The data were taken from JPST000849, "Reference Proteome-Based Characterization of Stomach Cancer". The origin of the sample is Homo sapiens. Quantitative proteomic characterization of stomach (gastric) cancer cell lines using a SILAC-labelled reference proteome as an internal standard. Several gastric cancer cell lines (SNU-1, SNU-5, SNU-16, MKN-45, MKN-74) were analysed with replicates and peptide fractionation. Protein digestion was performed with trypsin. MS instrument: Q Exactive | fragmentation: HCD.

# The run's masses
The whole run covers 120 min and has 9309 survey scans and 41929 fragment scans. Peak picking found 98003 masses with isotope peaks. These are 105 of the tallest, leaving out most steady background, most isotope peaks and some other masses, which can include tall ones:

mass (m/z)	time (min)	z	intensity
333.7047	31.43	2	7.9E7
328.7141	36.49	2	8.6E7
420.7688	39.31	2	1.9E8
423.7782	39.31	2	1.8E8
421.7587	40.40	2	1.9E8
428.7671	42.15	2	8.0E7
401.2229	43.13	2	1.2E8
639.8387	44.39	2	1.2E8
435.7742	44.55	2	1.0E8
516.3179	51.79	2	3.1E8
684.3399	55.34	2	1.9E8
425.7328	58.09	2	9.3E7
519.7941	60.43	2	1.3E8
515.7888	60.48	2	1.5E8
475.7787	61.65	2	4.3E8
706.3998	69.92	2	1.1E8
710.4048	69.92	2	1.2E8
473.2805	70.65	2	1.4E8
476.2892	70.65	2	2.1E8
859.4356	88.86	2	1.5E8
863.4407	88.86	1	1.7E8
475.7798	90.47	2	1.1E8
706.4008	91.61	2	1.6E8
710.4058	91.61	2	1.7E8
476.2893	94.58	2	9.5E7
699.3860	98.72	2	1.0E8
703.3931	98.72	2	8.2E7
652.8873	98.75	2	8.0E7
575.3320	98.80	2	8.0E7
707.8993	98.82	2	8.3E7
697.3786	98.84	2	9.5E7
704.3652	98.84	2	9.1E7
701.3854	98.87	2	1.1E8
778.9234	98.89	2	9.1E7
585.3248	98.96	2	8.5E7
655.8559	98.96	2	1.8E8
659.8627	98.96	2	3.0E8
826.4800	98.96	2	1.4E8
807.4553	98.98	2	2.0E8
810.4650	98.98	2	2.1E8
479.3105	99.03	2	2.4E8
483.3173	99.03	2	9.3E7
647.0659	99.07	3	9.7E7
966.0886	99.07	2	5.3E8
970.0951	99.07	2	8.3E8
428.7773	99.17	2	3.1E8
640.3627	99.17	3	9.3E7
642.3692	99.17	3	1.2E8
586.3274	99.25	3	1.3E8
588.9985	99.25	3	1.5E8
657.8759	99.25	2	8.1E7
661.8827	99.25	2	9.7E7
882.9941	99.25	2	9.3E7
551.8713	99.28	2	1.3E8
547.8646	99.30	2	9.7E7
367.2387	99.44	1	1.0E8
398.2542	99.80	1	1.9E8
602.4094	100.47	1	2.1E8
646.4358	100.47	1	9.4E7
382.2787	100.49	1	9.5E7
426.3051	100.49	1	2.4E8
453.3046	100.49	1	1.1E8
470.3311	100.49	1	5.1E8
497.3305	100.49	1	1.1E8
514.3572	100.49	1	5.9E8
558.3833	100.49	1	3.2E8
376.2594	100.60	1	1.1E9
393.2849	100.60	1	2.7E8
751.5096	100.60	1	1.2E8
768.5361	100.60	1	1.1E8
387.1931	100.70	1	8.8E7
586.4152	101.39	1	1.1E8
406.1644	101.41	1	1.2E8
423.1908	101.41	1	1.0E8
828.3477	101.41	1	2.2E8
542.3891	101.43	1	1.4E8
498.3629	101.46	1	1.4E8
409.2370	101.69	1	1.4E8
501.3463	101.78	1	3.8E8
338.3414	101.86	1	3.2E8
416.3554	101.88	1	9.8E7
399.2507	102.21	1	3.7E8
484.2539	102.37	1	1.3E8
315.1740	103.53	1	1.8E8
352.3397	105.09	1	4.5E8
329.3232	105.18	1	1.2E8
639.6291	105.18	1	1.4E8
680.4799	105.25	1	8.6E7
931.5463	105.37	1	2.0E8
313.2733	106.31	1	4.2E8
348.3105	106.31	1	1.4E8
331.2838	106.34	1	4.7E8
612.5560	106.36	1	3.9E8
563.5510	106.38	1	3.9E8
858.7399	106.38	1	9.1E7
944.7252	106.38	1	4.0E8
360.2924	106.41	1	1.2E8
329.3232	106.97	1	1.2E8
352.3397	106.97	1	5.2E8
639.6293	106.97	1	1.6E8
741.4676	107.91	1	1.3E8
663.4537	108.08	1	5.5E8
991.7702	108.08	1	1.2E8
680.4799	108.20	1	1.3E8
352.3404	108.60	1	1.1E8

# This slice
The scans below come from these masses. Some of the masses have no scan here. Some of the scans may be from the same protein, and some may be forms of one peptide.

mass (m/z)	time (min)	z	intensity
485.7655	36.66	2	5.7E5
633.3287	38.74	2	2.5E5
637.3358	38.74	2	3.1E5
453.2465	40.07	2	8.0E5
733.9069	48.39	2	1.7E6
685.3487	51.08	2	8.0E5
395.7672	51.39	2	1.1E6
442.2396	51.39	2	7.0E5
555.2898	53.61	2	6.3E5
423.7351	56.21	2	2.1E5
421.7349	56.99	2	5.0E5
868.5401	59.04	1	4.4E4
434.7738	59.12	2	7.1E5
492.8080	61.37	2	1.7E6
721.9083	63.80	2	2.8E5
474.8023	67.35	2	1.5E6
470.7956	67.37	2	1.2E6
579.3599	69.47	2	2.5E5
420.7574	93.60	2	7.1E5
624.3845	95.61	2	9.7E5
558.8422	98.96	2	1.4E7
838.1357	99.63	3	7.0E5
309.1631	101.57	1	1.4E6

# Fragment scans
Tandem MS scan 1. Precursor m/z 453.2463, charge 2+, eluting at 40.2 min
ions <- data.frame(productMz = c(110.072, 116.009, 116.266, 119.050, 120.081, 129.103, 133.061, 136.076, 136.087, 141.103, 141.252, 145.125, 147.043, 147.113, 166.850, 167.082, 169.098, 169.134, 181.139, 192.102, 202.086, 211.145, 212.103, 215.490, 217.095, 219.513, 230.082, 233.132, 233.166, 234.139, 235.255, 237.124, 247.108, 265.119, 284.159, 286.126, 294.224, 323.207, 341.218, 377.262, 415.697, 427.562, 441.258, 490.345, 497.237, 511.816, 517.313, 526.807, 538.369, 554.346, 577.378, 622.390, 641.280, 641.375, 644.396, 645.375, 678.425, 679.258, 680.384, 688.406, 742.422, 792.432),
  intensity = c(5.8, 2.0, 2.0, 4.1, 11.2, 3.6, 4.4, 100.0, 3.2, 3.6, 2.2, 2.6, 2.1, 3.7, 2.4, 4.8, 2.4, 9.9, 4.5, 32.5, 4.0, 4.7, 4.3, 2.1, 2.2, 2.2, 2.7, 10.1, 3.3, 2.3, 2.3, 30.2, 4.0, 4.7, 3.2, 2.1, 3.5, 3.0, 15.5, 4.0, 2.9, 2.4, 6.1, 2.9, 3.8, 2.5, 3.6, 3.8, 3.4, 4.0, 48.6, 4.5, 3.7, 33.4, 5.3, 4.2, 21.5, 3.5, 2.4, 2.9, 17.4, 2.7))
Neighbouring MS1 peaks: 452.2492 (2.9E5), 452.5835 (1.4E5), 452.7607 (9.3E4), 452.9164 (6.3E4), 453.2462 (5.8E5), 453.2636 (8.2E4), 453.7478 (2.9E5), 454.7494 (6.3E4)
Peak assignments:
  181.14 y1 +R[Label:13C(6)]
  294.22 y2 +L
  441.26 y3 +M[Oxidation]
  554.35 y4 +L
  641.38 y5 +S
  742.42 y6 +T
  265.12 b2 +YT
  377.26 y3-CH4SO
  490.35 y4-CH4SO
  577.38 y5-CH4SO
  678.43 y6-CH4SO
  247.11 b2-H2O
  237.12 a2
  136.08 immonium Y
Peptide call: YTSLM[Oxidation]LR[Label:13C(6)], secure, 99%
Protein: WD repeat-containing protein 1 (WDR1, O75083)

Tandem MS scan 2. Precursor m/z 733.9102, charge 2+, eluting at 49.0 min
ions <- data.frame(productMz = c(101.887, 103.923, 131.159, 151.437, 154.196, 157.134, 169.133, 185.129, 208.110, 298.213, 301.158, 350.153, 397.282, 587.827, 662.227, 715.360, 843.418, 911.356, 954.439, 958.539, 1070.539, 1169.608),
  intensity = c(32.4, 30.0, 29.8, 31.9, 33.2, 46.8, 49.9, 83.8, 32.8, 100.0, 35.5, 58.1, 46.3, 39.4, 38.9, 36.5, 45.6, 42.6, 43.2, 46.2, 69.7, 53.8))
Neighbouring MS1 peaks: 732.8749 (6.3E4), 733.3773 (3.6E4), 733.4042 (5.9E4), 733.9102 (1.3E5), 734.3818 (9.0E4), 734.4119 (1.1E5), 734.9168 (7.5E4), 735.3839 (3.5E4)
Peak assignments:
  715.36 y7
  843.42 y8 +Q
  1070.54 y10 +VQ
  1169.61 y11 +V
  185.13 b2 +AL
  298.21 b3 +I
  397.28 b4 +V
  954.44 y9-NH3
  157.13 a2
Peptide call: ALIVVQQGM[Oxidation]TPSAK[Label:13C(6)15N(2)], probable, 90%
Protein: DNA-directed RNA polymerases I, II, and III subunit RPABC1 (POLR2E, P19388)

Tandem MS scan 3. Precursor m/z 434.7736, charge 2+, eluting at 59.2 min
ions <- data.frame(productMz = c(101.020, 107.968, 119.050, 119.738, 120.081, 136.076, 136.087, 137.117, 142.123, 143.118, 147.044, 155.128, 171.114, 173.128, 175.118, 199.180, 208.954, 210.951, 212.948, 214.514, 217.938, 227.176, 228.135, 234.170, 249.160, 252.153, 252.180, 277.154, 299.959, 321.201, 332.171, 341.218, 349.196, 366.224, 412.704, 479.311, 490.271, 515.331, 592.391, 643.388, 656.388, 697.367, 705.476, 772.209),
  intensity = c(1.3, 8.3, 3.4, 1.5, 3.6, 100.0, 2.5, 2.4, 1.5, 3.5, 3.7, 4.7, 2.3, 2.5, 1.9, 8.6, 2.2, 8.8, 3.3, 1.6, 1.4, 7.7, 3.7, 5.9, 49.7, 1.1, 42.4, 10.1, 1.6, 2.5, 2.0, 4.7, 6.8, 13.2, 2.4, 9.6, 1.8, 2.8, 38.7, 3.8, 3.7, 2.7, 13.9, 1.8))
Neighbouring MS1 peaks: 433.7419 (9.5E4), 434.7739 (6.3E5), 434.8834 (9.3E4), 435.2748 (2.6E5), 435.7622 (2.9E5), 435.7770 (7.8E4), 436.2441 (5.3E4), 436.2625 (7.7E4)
Peak assignments:
  155.13 y1 +K[Label:13C(6)15N(2)]
  252.18 y2 +P
  366.22 y3 +N
  479.31 y4 +L
  592.39 y5 +L
  705.48 y6 +L
  277.15 b2 +YL
  137.12 y1-H2O
  234.17 y2-H2O
  349.20 y3-NH3
  249.16 a2
  199.18 internal-LL-CO
  227.18 internal-LL
  228.14 internal-LN
  341.22 internal-LLN
  136.08 immonium Y
Peptide call: YLLLNPK[Label:13C(6)15N(2)], secure, 99%
Protein: Transcription elongation regulator 1 (TCERG1, O14776)

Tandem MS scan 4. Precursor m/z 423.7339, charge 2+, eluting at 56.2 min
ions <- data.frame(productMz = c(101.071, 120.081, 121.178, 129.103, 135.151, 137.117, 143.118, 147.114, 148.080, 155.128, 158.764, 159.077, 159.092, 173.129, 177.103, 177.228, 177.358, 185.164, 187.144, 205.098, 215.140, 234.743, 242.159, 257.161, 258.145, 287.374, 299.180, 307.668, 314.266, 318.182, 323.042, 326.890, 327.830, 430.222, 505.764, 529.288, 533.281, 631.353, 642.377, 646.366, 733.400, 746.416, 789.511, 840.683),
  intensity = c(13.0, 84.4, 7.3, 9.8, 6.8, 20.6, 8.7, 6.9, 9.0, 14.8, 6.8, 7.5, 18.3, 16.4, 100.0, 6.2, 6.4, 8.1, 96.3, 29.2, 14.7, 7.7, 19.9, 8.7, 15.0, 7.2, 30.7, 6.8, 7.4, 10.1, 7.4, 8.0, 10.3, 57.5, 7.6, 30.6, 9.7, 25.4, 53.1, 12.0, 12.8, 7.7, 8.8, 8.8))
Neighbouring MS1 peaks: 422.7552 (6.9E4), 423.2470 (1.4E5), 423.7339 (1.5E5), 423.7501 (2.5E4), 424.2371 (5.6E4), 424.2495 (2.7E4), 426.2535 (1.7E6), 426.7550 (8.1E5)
Peak assignments:
  155.13 y1 +K[Label:13C(6)15N(2)]
  242.16 y2 +S
  299.18 y3 +G
  430.22 y4 +M
  529.29 y5 +V
  642.38 y6 +L
  205.10 b2 +GF
  318.18 b3 +L
  137.12 y1-H2O
  177.10 a2
  120.08 immonium F
Peptide call: GFLVMGSK[Label:13C(6)15N(2)], secure, 99%
Protein: Band 4.1-like protein 1 (EPB41L1, Q9H4G0)

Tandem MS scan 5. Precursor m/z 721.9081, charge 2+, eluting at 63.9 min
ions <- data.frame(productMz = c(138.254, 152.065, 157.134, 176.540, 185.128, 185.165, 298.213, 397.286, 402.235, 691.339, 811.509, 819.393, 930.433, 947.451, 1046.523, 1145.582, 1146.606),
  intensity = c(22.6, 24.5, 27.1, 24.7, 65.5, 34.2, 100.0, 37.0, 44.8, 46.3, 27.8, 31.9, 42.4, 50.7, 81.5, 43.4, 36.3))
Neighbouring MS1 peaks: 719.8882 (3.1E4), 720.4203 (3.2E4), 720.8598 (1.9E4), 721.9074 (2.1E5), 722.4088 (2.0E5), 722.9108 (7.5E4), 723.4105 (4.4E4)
Compared with scan 2, the neutral mass is about 24.00 Da lighter. Recurring here: scan 2's b2, b3 and b4. Shifted by that mass: that scan's y10 to 1046.52, y11 to 1145.58.
Peak assignments:
  402.24 y4
  691.34 y7 +GMT
  819.39 y8 +Q
  947.45 y9 +Q
  1046.52 y10 +V
  1145.58 y11 +V
  185.13 b2 +AL
  298.21 b3 +I
  397.29 b4 +V
  930.43 y9-NH3
  157.13 a2
Peptide call: ALIVVQQGMTPSAK, secure, 99%
Protein: DNA-directed RNA polymerases I, II, and III subunit RPABC1 (POLR2E, P19388)

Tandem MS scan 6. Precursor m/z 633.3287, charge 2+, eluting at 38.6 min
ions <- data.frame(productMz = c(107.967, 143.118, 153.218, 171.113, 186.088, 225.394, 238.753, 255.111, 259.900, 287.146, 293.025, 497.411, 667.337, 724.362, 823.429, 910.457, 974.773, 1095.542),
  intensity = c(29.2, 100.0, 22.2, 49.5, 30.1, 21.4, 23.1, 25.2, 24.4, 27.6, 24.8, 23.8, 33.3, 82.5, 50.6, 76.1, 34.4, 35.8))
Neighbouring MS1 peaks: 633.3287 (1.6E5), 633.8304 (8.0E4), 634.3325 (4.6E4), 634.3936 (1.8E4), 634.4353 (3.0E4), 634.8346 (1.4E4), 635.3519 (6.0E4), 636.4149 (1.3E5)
Peak assignments:
  667.34 y7
  724.36 y8 +G
  823.43 y9 +V
  910.46 y10 +S
  1095.54 y12 +GQ
  171.11 b2 +AV
  143.12 a2
  186.09 internal-GQ
Peptide call: AVGQSVGGAFSSAK, probable, 90%
Protein: Late secretory pathway protein AVL9 homolog (AVL9, Q8NBF6)

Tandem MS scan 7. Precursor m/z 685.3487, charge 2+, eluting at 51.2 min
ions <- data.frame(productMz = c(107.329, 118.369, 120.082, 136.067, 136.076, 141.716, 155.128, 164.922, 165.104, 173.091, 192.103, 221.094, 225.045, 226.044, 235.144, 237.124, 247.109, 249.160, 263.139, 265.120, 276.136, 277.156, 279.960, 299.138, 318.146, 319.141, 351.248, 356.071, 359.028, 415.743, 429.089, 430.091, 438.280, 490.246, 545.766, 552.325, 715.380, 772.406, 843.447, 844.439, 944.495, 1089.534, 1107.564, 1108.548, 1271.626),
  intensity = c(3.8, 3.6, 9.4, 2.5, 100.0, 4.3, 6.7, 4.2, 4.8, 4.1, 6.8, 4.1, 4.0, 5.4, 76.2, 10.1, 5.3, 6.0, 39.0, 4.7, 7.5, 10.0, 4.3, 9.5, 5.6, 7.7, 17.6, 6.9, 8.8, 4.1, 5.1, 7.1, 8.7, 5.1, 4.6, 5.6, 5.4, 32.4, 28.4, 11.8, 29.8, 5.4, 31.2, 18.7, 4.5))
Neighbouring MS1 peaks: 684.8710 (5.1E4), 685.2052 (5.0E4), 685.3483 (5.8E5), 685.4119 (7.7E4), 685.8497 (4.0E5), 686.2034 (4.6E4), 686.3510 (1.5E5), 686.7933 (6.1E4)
Peak assignments:
  155.13 y1 +K[Label:13C(6)15N(2)]
  351.25 y3 +PV
  438.28 y4 +S
  552.33 y5 +N
  715.38 y6 +Y
  772.41 y7 +G
  843.45 y8 +A
  944.50 y9 +T
  1107.56 y10 +Y
  263.14 b2 +VY
  1089.53 y10-H2O
  545.77 y10-NH3(2+)
  235.14 a2
  173.09 internal-TA
  221.09 internal-GY
  237.12 internal-YT-CO
  247.11 internal-YT-H2O
  265.12 internal-YT
  299.14 internal-NSP
  136.08 immonium Y
Peptide call: VYYTAGYNSPVK[Label:13C(6)15N(2)], secure, 99%
Protein: Heme-binding protein 2 (HEBP2, Q9Y5Z4)

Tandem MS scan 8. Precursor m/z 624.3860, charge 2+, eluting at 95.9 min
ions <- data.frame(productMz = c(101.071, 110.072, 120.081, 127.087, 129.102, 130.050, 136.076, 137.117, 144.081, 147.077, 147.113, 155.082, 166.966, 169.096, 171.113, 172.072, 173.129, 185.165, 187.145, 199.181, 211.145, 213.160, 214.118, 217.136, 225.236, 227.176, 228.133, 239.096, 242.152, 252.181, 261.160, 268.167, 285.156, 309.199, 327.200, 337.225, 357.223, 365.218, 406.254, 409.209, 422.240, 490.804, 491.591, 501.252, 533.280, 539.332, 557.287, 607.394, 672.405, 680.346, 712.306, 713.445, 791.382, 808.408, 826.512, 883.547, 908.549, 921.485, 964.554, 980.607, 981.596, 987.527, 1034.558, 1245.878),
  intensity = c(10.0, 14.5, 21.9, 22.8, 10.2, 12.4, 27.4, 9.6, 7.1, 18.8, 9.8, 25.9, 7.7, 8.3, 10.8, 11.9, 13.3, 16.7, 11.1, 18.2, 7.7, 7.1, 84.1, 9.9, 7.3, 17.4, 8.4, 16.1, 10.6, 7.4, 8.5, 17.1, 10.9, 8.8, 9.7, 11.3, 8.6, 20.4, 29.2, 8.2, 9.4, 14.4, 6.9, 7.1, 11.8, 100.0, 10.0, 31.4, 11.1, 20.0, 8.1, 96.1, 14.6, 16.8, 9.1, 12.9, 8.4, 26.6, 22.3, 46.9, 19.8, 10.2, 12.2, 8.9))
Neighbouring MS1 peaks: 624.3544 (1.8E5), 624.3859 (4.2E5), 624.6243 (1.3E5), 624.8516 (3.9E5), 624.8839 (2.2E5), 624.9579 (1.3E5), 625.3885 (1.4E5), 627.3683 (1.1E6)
Peak assignments:
  252.18 y2 +PK[Label:13C(6)15N(2)]
  309.20 y3 +G
  406.25 y4 +P
  713.45 y7 +PPL
  357.22 y7(2+)
  883.55 y9 +GL
  980.61 y10 +P
  490.80 y10(2+)
  539.33 y11(2+) +P
  171.11 b2 +LG
  268.17 b3 +P
  365.22 b4 +P
  422.24 b5 +G
  137.12 y1-H2O
  337.23 a4
Peptide call: LGPPGLPPLPGPK[Label:13C(6)15N(2)], secure, 99%
Protein: Isoform 5 of Splicing factor 1 (SF1, Q15637-5)

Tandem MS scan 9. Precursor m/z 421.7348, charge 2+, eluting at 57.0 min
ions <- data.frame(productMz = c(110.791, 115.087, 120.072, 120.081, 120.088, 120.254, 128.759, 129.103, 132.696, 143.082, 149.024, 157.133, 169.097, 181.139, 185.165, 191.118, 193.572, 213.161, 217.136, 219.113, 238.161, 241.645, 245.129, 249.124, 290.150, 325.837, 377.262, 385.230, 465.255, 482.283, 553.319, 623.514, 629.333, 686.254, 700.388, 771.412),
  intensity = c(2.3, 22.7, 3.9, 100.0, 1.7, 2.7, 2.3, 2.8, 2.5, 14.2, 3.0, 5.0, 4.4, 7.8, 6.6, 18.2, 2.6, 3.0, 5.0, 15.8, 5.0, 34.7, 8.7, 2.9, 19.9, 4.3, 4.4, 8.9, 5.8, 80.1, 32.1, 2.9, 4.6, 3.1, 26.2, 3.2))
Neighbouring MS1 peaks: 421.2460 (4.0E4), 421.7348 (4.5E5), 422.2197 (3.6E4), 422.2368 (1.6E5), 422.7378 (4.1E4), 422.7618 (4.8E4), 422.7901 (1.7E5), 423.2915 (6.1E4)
Peak assignments:
  181.14 y1 +R[Label:13C(6)]
  238.16 y2 +G
  385.23 y3 +F
  482.28 y4 +P
  241.65 y4(2+)
  553.32 y5 +A
  700.39 y6 +F
  143.08 b2 +AA
  290.15 b3 +F
  465.26 y4-NH3
  115.09 a2
  169.10 internal-AP
  191.12 internal-AF-CO
  217.14 internal-PF-CO
  219.11 internal-AF
  245.13 internal-PF
  120.08 immonium F
Peptide call: AAFAPFGR[Label:13C(6)], secure, 99%
Protein: Cytotoxic granule associated RNA binding protein TIA1 (TIA1, P31483)

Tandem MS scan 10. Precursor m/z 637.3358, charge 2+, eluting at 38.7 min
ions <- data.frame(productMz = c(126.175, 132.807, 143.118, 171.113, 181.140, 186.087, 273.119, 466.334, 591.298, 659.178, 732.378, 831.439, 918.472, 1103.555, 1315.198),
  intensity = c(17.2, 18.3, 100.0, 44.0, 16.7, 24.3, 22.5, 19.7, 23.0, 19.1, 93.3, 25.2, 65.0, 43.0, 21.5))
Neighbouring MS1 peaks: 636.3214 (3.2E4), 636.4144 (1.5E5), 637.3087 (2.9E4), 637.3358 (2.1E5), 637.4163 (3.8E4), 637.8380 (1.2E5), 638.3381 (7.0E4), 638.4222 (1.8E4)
Compared with scan 6, the neutral mass is about 8.01 Da heavier. Recurring here: that scan's b2. Shifted by that mass: scan 6's y8 to 732.38, y9 to 831.44, y10 to 918.47, y12 to 1103.56.
Peak assignments:
  732.38 y8
  831.44 y9 +V
  918.47 y10 +S
  1103.56 y12 +GQ
  171.11 b2 +AV
  143.12 a2
  186.09 internal-GQ
  273.12 internal-GQS
Peptide call: AVGQSVGGAFSSAK[Label:13C(6)15N(2)], probable, 90%
Protein: Late secretory pathway protein AVL9 homolog (AVL9, Q8NBF6)

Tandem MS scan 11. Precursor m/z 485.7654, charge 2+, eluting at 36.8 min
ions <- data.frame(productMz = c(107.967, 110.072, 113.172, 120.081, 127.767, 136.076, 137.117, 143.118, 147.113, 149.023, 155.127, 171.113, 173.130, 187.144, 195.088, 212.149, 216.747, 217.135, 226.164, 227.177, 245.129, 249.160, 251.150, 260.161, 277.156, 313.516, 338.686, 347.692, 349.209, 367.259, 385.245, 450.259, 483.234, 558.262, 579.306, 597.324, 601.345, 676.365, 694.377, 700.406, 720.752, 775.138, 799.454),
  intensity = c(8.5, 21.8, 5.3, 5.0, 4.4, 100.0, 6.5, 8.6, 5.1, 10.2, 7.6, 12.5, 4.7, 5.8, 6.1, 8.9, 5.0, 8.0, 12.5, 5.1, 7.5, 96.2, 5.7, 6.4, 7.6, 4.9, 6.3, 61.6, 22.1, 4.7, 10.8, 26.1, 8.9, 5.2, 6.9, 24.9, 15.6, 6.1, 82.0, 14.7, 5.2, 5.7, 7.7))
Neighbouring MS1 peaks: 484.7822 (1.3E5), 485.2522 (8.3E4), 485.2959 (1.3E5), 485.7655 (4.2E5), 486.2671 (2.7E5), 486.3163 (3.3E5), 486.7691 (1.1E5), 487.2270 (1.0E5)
Peak assignments:
  155.13 y1 +K[Label:13C(6)15N(2)]
  212.15 y2 +G
  349.21 y3 +H
  450.26 y4 +T
  597.32 y5 +F
  694.38 y6 +P
  347.69 y6(2+)
  277.16 b2 +YI
  137.12 y1-H2O
  676.37 y6-H2O
  338.69 y6-H2O(2+)
  249.16 a2
  195.09 internal-HG
  217.14 internal-PF-CO
  245.13 internal-PF
  483.23 internal-PFTH
  110.07 immonium H
  120.08 immonium F
  136.08 immonium Y
Peptide call: YIPFTHGK[Label:13C(6)15N(2)], secure, 99%
Protein: Protein RER1 (RER1, O15258)

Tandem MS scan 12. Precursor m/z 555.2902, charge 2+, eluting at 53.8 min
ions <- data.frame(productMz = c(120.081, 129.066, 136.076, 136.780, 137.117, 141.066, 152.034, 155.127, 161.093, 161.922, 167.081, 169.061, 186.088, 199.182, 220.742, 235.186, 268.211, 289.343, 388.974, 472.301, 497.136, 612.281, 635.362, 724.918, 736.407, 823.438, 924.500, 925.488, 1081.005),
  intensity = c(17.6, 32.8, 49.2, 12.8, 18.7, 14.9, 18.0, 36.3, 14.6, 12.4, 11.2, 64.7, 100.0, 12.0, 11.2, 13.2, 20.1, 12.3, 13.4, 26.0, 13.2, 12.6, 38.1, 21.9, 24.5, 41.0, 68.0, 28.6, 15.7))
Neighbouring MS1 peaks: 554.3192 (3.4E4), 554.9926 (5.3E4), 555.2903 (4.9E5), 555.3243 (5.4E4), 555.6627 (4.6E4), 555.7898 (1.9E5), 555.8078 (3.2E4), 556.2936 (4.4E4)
Peak assignments:
  155.13 y1 +K[Label:13C(6)15N(2)]
  268.21 y2 +L
  472.30 y4 +GF
  635.36 y5 +Y
  736.41 y6 +T
  823.44 y7 +S
  924.50 y8 +T
  186.09 b2 +GQ
  137.12 y1-H2O
  169.06 b2-NH3
  120.08 immonium F
  136.08 immonium Y
Peptide call: GQTSTYGFLK[Label:13C(6)15N(2)], secure, 99%
Protein: RNA-binding protein 15 (RBM15, Q96T37)

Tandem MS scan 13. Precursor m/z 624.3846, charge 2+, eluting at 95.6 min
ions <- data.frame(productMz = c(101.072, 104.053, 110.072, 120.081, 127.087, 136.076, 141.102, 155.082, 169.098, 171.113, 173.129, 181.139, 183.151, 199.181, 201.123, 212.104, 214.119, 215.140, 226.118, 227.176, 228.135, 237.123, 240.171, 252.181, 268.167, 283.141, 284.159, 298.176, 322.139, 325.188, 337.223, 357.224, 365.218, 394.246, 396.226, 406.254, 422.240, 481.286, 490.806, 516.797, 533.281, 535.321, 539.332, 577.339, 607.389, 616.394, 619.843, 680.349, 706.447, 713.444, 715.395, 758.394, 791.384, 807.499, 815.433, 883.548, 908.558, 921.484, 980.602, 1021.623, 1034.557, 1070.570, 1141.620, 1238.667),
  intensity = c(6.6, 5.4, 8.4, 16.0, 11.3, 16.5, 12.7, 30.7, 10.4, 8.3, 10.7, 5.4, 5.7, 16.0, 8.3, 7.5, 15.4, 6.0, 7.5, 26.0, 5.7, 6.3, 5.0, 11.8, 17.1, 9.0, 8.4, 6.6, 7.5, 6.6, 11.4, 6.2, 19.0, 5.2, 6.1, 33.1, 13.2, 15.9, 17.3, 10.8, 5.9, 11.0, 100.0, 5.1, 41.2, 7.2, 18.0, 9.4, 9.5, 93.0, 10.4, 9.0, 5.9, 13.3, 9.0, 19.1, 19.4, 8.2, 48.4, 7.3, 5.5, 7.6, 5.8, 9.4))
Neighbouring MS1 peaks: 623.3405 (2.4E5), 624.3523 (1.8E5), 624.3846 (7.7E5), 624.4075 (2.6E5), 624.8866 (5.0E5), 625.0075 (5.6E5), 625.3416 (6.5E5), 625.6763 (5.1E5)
The same precursor as scan 8 and at about the same time. The peaks in common include scan 8's y2, y4, y7, y7(2+), y9, y10, y10(2+) and y11(2+).
Peak assignments:
  252.18 y2 +PK[Label:13C(6)15N(2)]
  406.25 y4 +PG
  616.39 y6 +PL
  713.44 y7 +P
  357.22 y7(2+)
  883.55 y9 +GL
  980.60 y10 +P
  490.81 y10(2+)
  539.33 y11(2+) +P
  171.11 b2 +LG
  268.17 b3 +P
  365.22 b4 +P
  422.24 b5 +G
  535.32 b6 +L
  240.17 a3
  337.22 a4
  394.25 a5
  127.09 internal-GP-CO
  155.08 internal-GP
Peptide call: LGPPGLPPLPGPK[Label:13C(6)15N(2)], secure, 99%
Protein: Isoform 5 of Splicing factor 1 (SF1, Q15637-5)

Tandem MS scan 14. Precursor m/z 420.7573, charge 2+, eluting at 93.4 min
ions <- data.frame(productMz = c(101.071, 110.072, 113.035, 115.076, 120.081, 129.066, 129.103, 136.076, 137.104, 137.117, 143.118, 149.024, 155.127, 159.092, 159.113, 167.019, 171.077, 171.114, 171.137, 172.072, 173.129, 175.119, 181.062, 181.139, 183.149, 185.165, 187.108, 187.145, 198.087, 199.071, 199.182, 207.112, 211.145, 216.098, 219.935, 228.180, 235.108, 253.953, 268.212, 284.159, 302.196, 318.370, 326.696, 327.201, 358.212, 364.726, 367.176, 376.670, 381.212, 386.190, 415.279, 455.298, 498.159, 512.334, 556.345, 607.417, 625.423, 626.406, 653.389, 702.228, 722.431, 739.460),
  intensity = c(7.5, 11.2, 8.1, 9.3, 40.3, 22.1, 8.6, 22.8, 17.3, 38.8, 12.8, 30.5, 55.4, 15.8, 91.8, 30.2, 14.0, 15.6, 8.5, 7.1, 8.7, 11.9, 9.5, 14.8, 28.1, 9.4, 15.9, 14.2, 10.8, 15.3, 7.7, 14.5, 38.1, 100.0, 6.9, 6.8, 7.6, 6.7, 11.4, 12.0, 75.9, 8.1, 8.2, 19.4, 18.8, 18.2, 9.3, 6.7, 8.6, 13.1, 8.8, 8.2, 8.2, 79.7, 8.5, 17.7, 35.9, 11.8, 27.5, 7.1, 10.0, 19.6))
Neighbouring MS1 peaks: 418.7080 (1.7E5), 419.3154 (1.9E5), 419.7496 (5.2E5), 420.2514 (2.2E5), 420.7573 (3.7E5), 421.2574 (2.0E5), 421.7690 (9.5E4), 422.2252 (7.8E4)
Peak assignments:
  155.13 y1 +K[Label:13C(6)15N(2)]
  302.20 y2 +F
  415.28 y3 +I
  512.33 y4 +P
  625.42 y5 +L
  739.46 y6 +N
  216.10 b2 +TN
  137.12 y1-H2O
  722.43 y6-NH3
  198.09 b2-H2O
  199.07 b2-NH3
  358.21 internal-PIF
  120.08 immonium F
Peptide call: TNLPIFK[Label:13C(6)15N(2)], secure, 99%
Protein: Sorting nexin-3 (SNX3, O60493) (or a close relative)

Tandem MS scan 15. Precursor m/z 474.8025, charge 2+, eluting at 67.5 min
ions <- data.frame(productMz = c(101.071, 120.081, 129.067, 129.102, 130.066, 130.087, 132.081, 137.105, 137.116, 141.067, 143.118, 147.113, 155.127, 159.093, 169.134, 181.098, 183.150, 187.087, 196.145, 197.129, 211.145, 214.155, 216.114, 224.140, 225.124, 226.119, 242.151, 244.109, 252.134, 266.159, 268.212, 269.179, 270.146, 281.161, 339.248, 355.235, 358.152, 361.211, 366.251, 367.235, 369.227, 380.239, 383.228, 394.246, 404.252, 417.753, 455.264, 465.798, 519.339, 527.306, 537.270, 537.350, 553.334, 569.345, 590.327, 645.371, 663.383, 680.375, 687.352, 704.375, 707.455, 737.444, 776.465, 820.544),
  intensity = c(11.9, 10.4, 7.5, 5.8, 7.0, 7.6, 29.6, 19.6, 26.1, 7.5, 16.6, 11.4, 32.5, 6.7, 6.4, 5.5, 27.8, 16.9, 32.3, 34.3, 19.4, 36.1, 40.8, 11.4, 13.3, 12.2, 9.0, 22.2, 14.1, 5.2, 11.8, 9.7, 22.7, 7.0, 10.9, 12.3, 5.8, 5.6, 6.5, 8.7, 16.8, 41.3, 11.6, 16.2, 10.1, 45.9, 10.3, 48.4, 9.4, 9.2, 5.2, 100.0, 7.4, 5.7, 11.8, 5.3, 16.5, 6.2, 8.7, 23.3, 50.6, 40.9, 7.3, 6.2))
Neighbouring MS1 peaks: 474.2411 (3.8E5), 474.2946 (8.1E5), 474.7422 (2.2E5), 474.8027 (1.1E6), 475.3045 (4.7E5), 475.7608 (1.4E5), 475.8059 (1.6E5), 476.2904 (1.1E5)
Peak assignments:
  155.13 y1 +K[Label:13C(6)15N(2)]
  268.21 y2 +L
  339.25 y3 +A
  537.35 y5 +PT
  269.18 y5(2+)
  707.46 y7 +GL
  820.54 y8 +L
  242.15 b2 +QL
  137.12 y1-H2O
  519.34 y5-H2O
  224.14 b2-H2O
  225.12 b2-NH3
  281.16 b3-H2O
  394.25 b4-H2O
  663.38 b7-H2O
  776.47 b8-H2O
  101.07 a1
  214.16 a2
  465.80 precursor-H2O(2+)
  252.13 internal-PTA-H2O
  270.15 internal-PTA
  383.23 internal-LPTA
Peptide call: QLGLPTALK[Label:13C(6)15N(2)], secure, 99%
Protein: mRNA turnover protein 4 homolog (MRTO4, Q9UKD2)

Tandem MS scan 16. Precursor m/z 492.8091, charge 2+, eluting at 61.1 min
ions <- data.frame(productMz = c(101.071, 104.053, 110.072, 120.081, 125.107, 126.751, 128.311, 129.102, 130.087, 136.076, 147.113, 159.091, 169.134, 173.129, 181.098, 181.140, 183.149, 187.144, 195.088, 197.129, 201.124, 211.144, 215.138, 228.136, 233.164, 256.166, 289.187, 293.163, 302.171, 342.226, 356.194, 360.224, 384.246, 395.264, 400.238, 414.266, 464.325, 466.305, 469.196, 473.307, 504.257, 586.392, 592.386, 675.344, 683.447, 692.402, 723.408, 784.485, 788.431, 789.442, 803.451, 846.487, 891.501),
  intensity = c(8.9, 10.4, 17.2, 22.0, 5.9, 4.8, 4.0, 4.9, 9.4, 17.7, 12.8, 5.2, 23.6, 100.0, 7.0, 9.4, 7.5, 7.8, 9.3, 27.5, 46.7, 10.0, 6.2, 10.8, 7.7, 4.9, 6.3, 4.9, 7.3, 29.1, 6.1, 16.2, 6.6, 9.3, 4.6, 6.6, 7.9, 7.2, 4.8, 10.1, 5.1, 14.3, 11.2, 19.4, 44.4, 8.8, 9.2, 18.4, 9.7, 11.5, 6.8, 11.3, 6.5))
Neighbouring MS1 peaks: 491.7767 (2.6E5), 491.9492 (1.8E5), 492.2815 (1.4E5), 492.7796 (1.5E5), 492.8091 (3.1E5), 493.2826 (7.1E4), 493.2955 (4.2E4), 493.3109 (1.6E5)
Peak assignments:
  147.11 y1 +K
  289.19 y3 +AA
  360.22 y4 +A
  473.31 y5 +I
  586.39 y6 +L
  683.45 y7 +P
  342.23 y7(2+)
  784.49 y8 +T
  201.12 b2 +SL
  302.17 b3 +T
  129.10 y1-H2O
  130.09 y1-NH3
  173.13 a2
  183.15 internal-PL-CO
  187.14 internal-LT-CO
  197.13 internal-LT-H2O
  211.14 internal-PL
  215.14 internal-LT
  256.17 internal-IAA
  395.26 internal-PLIA
  466.31 internal-PLIAA
Peptide call: SLTPLIAAAK, secure, 99%
Protein: Serine/threonine-protein kinase PAK 1 (PAK1, Q13153)

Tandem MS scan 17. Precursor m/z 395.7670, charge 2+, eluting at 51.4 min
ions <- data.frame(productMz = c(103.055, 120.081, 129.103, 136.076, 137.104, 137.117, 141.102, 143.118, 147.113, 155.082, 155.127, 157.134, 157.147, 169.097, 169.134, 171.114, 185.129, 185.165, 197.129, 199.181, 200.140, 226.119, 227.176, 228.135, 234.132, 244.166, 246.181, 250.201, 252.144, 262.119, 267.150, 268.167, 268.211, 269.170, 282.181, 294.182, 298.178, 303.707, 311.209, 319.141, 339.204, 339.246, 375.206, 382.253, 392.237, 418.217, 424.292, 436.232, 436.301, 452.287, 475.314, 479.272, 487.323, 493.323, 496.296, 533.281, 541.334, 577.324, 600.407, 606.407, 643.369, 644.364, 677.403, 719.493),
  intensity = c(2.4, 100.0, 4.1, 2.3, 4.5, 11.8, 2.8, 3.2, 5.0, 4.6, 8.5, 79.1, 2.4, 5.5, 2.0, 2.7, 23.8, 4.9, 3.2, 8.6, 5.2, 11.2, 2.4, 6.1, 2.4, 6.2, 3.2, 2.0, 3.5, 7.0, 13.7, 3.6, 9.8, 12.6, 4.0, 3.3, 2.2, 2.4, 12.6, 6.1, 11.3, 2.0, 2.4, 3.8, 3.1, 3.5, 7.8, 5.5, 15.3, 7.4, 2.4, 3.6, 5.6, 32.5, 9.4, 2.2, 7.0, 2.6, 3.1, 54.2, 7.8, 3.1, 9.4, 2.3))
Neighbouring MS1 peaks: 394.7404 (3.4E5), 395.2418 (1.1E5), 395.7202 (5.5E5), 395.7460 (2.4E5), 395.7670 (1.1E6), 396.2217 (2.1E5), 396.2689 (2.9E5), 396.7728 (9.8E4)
Peak assignments:
  155.13 y1 +K[Label:13C(6)15N(2)]
  268.21 y2 +L
  339.25 y3 +A
  436.30 y4 +P
  493.32 y5 +G
  606.41 y6 +L
  303.71 y6(2+)
  719.49 y7 +L
  185.13 b2 +AL
  452.29 b5 +LGP
  137.12 y1-H2O
  250.20 y2-H2O
  157.13 a2
  424.29 a5
  226.12 internal-GPA
  268.17 internal-LGP
  282.18 internal-PAL
  339.20 internal-LGPA
Peptide call: ALLGPALK[Label:13C(6)15N(2)], secure, 99%
Protein: Replication factor C subunit 2 (RFC2, P35250)

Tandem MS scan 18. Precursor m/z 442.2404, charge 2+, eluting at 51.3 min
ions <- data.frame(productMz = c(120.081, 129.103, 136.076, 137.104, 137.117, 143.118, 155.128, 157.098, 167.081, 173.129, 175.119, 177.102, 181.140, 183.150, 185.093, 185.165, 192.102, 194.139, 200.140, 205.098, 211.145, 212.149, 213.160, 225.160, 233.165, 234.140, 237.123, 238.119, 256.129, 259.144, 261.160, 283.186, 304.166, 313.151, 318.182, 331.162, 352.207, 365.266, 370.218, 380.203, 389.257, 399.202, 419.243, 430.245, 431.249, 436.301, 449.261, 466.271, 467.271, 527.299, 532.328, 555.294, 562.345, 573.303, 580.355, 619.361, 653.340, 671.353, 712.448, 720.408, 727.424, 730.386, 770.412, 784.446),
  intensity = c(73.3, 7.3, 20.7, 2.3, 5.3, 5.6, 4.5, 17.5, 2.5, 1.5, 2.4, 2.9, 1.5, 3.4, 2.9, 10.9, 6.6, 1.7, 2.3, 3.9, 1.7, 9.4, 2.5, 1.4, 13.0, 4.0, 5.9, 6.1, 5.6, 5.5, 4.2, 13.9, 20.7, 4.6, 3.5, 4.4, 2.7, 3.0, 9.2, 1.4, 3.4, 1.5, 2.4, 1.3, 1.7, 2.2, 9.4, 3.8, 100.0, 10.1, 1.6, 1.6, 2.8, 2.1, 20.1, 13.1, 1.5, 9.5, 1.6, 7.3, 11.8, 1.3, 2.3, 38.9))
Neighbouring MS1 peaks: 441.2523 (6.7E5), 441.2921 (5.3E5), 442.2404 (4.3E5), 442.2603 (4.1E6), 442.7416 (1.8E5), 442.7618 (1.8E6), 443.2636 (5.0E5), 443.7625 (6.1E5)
Relative to scan 1, the neutral mass is about 22.01 Da lighter. Shifted by that mass: that scan's y3 to 419.24, y4 to 532.33, y5 to 619.36, y6 to 720.41.
Peak assignments:
  175.12 y1 +R
  419.24 y3 +ML
  532.33 y4 +L
  619.36 y5 +S
  720.41 y6 +T
  237.12 a2
  136.08 immonium Y
Peptide call: YTSLMLR, probable, 90%
Protein: WD repeat-containing protein 1 (WDR1, O75083)

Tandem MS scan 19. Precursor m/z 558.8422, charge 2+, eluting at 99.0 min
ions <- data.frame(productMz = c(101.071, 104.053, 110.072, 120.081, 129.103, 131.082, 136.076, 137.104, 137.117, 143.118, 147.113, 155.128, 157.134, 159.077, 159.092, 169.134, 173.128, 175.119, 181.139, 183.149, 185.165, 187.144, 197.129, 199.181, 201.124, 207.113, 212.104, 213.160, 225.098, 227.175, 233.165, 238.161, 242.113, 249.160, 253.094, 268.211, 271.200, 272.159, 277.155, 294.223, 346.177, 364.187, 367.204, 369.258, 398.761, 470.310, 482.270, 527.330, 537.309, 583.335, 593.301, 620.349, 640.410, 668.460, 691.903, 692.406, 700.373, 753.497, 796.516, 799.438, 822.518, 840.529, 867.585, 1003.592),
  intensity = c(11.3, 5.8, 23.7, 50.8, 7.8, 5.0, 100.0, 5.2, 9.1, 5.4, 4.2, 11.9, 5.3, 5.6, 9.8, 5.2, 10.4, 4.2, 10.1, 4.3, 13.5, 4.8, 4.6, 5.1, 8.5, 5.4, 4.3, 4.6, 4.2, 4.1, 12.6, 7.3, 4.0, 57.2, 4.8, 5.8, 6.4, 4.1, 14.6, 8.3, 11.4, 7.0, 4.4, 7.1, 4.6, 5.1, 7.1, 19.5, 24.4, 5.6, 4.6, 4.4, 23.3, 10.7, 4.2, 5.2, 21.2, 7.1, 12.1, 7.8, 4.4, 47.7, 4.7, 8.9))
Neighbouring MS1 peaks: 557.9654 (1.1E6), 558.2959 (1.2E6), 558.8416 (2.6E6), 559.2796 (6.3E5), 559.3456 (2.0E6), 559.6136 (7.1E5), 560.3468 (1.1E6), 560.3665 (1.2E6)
Peak assignments:
  155.13 y1 +K[Label:13C(6)15N(2)]
  268.21 y2 +L
  369.26 y3 +T
  470.31 y4 +T
  527.33 y5 +G
  640.41 y6 +L
  753.50 y7 +I
  840.53 y8 +S
  1003.59 y9 +Y
  277.16 b2 +LY
  364.19 b3 +S
  137.12 y1-H2O
  822.52 y8-H2O
  346.18 b3-H2O
  249.16 a2
  131.08 internal-GT-CO
  159.08 internal-GT
  173.13 internal-SI-CO
  199.18 internal-IL-CO
  201.12 internal-SI
  227.18 internal-IL
  272.16 internal-LGT
  136.08 immonium Y
Peptide call: LYSILGTTLK[Label:13C(6)15N(2)], secure, 99%
Protein: WD repeat-containing protein 1 (WDR1, O75083)

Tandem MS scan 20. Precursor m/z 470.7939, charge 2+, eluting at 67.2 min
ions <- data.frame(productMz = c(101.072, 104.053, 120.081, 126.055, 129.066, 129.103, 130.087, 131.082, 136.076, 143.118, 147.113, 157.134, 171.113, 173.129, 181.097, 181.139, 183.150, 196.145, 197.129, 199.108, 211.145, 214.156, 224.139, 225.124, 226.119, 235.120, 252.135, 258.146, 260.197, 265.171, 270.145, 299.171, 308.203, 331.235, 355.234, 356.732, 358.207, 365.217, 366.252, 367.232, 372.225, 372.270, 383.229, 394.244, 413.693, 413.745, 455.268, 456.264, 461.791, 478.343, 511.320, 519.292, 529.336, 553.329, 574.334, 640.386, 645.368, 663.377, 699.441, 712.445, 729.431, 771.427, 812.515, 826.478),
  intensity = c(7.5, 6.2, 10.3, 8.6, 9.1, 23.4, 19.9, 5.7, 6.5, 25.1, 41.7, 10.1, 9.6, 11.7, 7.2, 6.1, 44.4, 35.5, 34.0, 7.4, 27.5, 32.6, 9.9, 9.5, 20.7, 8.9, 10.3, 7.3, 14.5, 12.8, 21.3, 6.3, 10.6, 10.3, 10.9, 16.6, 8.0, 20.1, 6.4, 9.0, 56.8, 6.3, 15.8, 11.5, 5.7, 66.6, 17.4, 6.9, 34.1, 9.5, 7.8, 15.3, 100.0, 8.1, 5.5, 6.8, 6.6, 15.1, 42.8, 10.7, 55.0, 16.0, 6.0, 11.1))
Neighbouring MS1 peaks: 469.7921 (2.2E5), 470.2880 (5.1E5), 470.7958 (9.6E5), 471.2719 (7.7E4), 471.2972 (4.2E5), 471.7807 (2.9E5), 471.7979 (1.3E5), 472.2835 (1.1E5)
Relative to scan 15, this peptide measures about 8.02 Da lighter. Moved by the same mass, divided by the ion's charge: that scan's y1 to 147.11, y2 to 260.20, y3 to 331.24, y5 to 529.34, y5(2+) to 265.17.
Peak assignments:
  147.11 y1 +K
  260.20 y2 +L
  331.24 y3 +A
  529.34 y5 +PT
  265.17 y5(2+)
  699.44 y7 +GL
  299.17 b3 +QLG
  129.10 y1-H2O
  130.09 y1-NH3
  511.32 y5-H2O
  224.14 b2-H2O
  225.12 b2-NH3
  394.24 b4-H2O
  663.38 b7-H2O
  101.07 a1
  214.16 a2
  461.79 precursor-H2O(2+)
  252.14 internal-PTA-H2O
  270.15 internal-PTA
  383.23 internal-LPTA
Peptide call: QLGLPTALK, secure, 99%
Protein: mRNA turnover protein 4 homolog (MRTO4, Q9UKD2)

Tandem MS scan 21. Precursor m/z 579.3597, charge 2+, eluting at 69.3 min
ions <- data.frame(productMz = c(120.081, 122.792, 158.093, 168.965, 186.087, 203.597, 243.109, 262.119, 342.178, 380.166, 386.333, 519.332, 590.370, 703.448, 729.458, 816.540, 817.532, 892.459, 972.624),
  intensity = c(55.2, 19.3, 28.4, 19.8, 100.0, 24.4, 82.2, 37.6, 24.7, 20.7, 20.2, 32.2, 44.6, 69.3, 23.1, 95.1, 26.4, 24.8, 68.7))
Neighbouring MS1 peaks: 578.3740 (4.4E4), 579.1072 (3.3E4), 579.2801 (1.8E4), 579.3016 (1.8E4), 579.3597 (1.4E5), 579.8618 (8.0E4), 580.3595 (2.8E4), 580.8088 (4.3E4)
Peak assignments:
  519.33 y4
  590.37 y5 +A
  703.45 y6 +L
  816.54 y7 +I
  972.62 y9 +GV
  186.09 b2 +NA
  243.11 b3 +G
  342.18 b4 +V
  158.09 a2
Peptide call: NAGVILAPLQR[Label:13C(6)], secure, 99%
Protein: Nicotinamide/nicotinic acid mononucleotide adenylyltransferase 1 (NMNAT1, Q9HAN9)

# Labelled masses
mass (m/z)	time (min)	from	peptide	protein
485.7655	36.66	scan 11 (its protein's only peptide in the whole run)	YIPFTHGK[Label:13C(6)15N(2)]	RER1 (rests on one peptide)
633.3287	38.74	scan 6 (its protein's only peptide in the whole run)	AVGQSVGGAFSSAK	AVL9 (rests on one peptide)
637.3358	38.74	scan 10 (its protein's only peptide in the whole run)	AVGQSVGGAFSSAK[Label:13C(6)15N(2)]	AVL9 (rests on one peptide)
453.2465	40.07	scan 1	YTSLM[Oxidation]LR[Label:13C(6)]	WDR1
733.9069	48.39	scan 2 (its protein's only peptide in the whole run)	ALIVVQQGM[Oxidation]TPSAK[Label:13C(6)15N(2)]	POLR2E (rests on one peptide)
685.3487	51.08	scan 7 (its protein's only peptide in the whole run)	VYYTAGYNSPVK[Label:13C(6)15N(2)]	HEBP2 (rests on one peptide)
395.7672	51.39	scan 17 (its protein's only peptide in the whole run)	ALLGPALK[Label:13C(6)15N(2)]	RFC2 (rests on one peptide)
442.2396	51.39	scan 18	YTSLMLR	WDR1
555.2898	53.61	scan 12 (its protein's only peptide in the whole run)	GQTSTYGFLK[Label:13C(6)15N(2)]	RBM15 (rests on one peptide)
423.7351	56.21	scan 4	GFLVMGSK[Label:13C(6)15N(2)]	EPB41L1
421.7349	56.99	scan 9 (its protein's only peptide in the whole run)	AAFAPFGR[Label:13C(6)]	TIA1 (rests on one peptide)
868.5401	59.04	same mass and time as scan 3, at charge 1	YLLLNPK[Label:13C(6)15N(2)]	TCERG1
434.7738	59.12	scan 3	YLLLNPK[Label:13C(6)15N(2)]	TCERG1
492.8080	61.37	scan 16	SLTPLIAAAK	PAK1
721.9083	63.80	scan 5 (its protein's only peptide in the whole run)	ALIVVQQGMTPSAK	POLR2E (rests on one peptide)
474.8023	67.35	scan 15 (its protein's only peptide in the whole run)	QLGLPTALK[Label:13C(6)15N(2)]	MRTO4 (rests on one peptide)
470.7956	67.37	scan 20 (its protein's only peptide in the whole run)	QLGLPTALK	MRTO4 (rests on one peptide)
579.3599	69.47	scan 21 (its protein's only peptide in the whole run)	NAGVILAPLQR[Label:13C(6)]	NMNAT1 (rests on one peptide)
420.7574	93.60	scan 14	TNLPIFK[Label:13C(6)15N(2)]	SNX3 (or a close relative)
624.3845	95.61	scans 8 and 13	LGPPGLPPLPGPK[Label:13C(6)15N(2)]	SF1
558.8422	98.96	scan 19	LYSILGTTLK[Label:13C(6)15N(2)]	WDR1
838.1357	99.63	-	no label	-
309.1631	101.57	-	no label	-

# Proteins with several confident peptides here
- Scans 1, 18 and 19: 2 peptides of WD repeat-containing protein 1 (WDR1, O75083). These scans cover residues 390-396 and 471-480 of its 606 residues.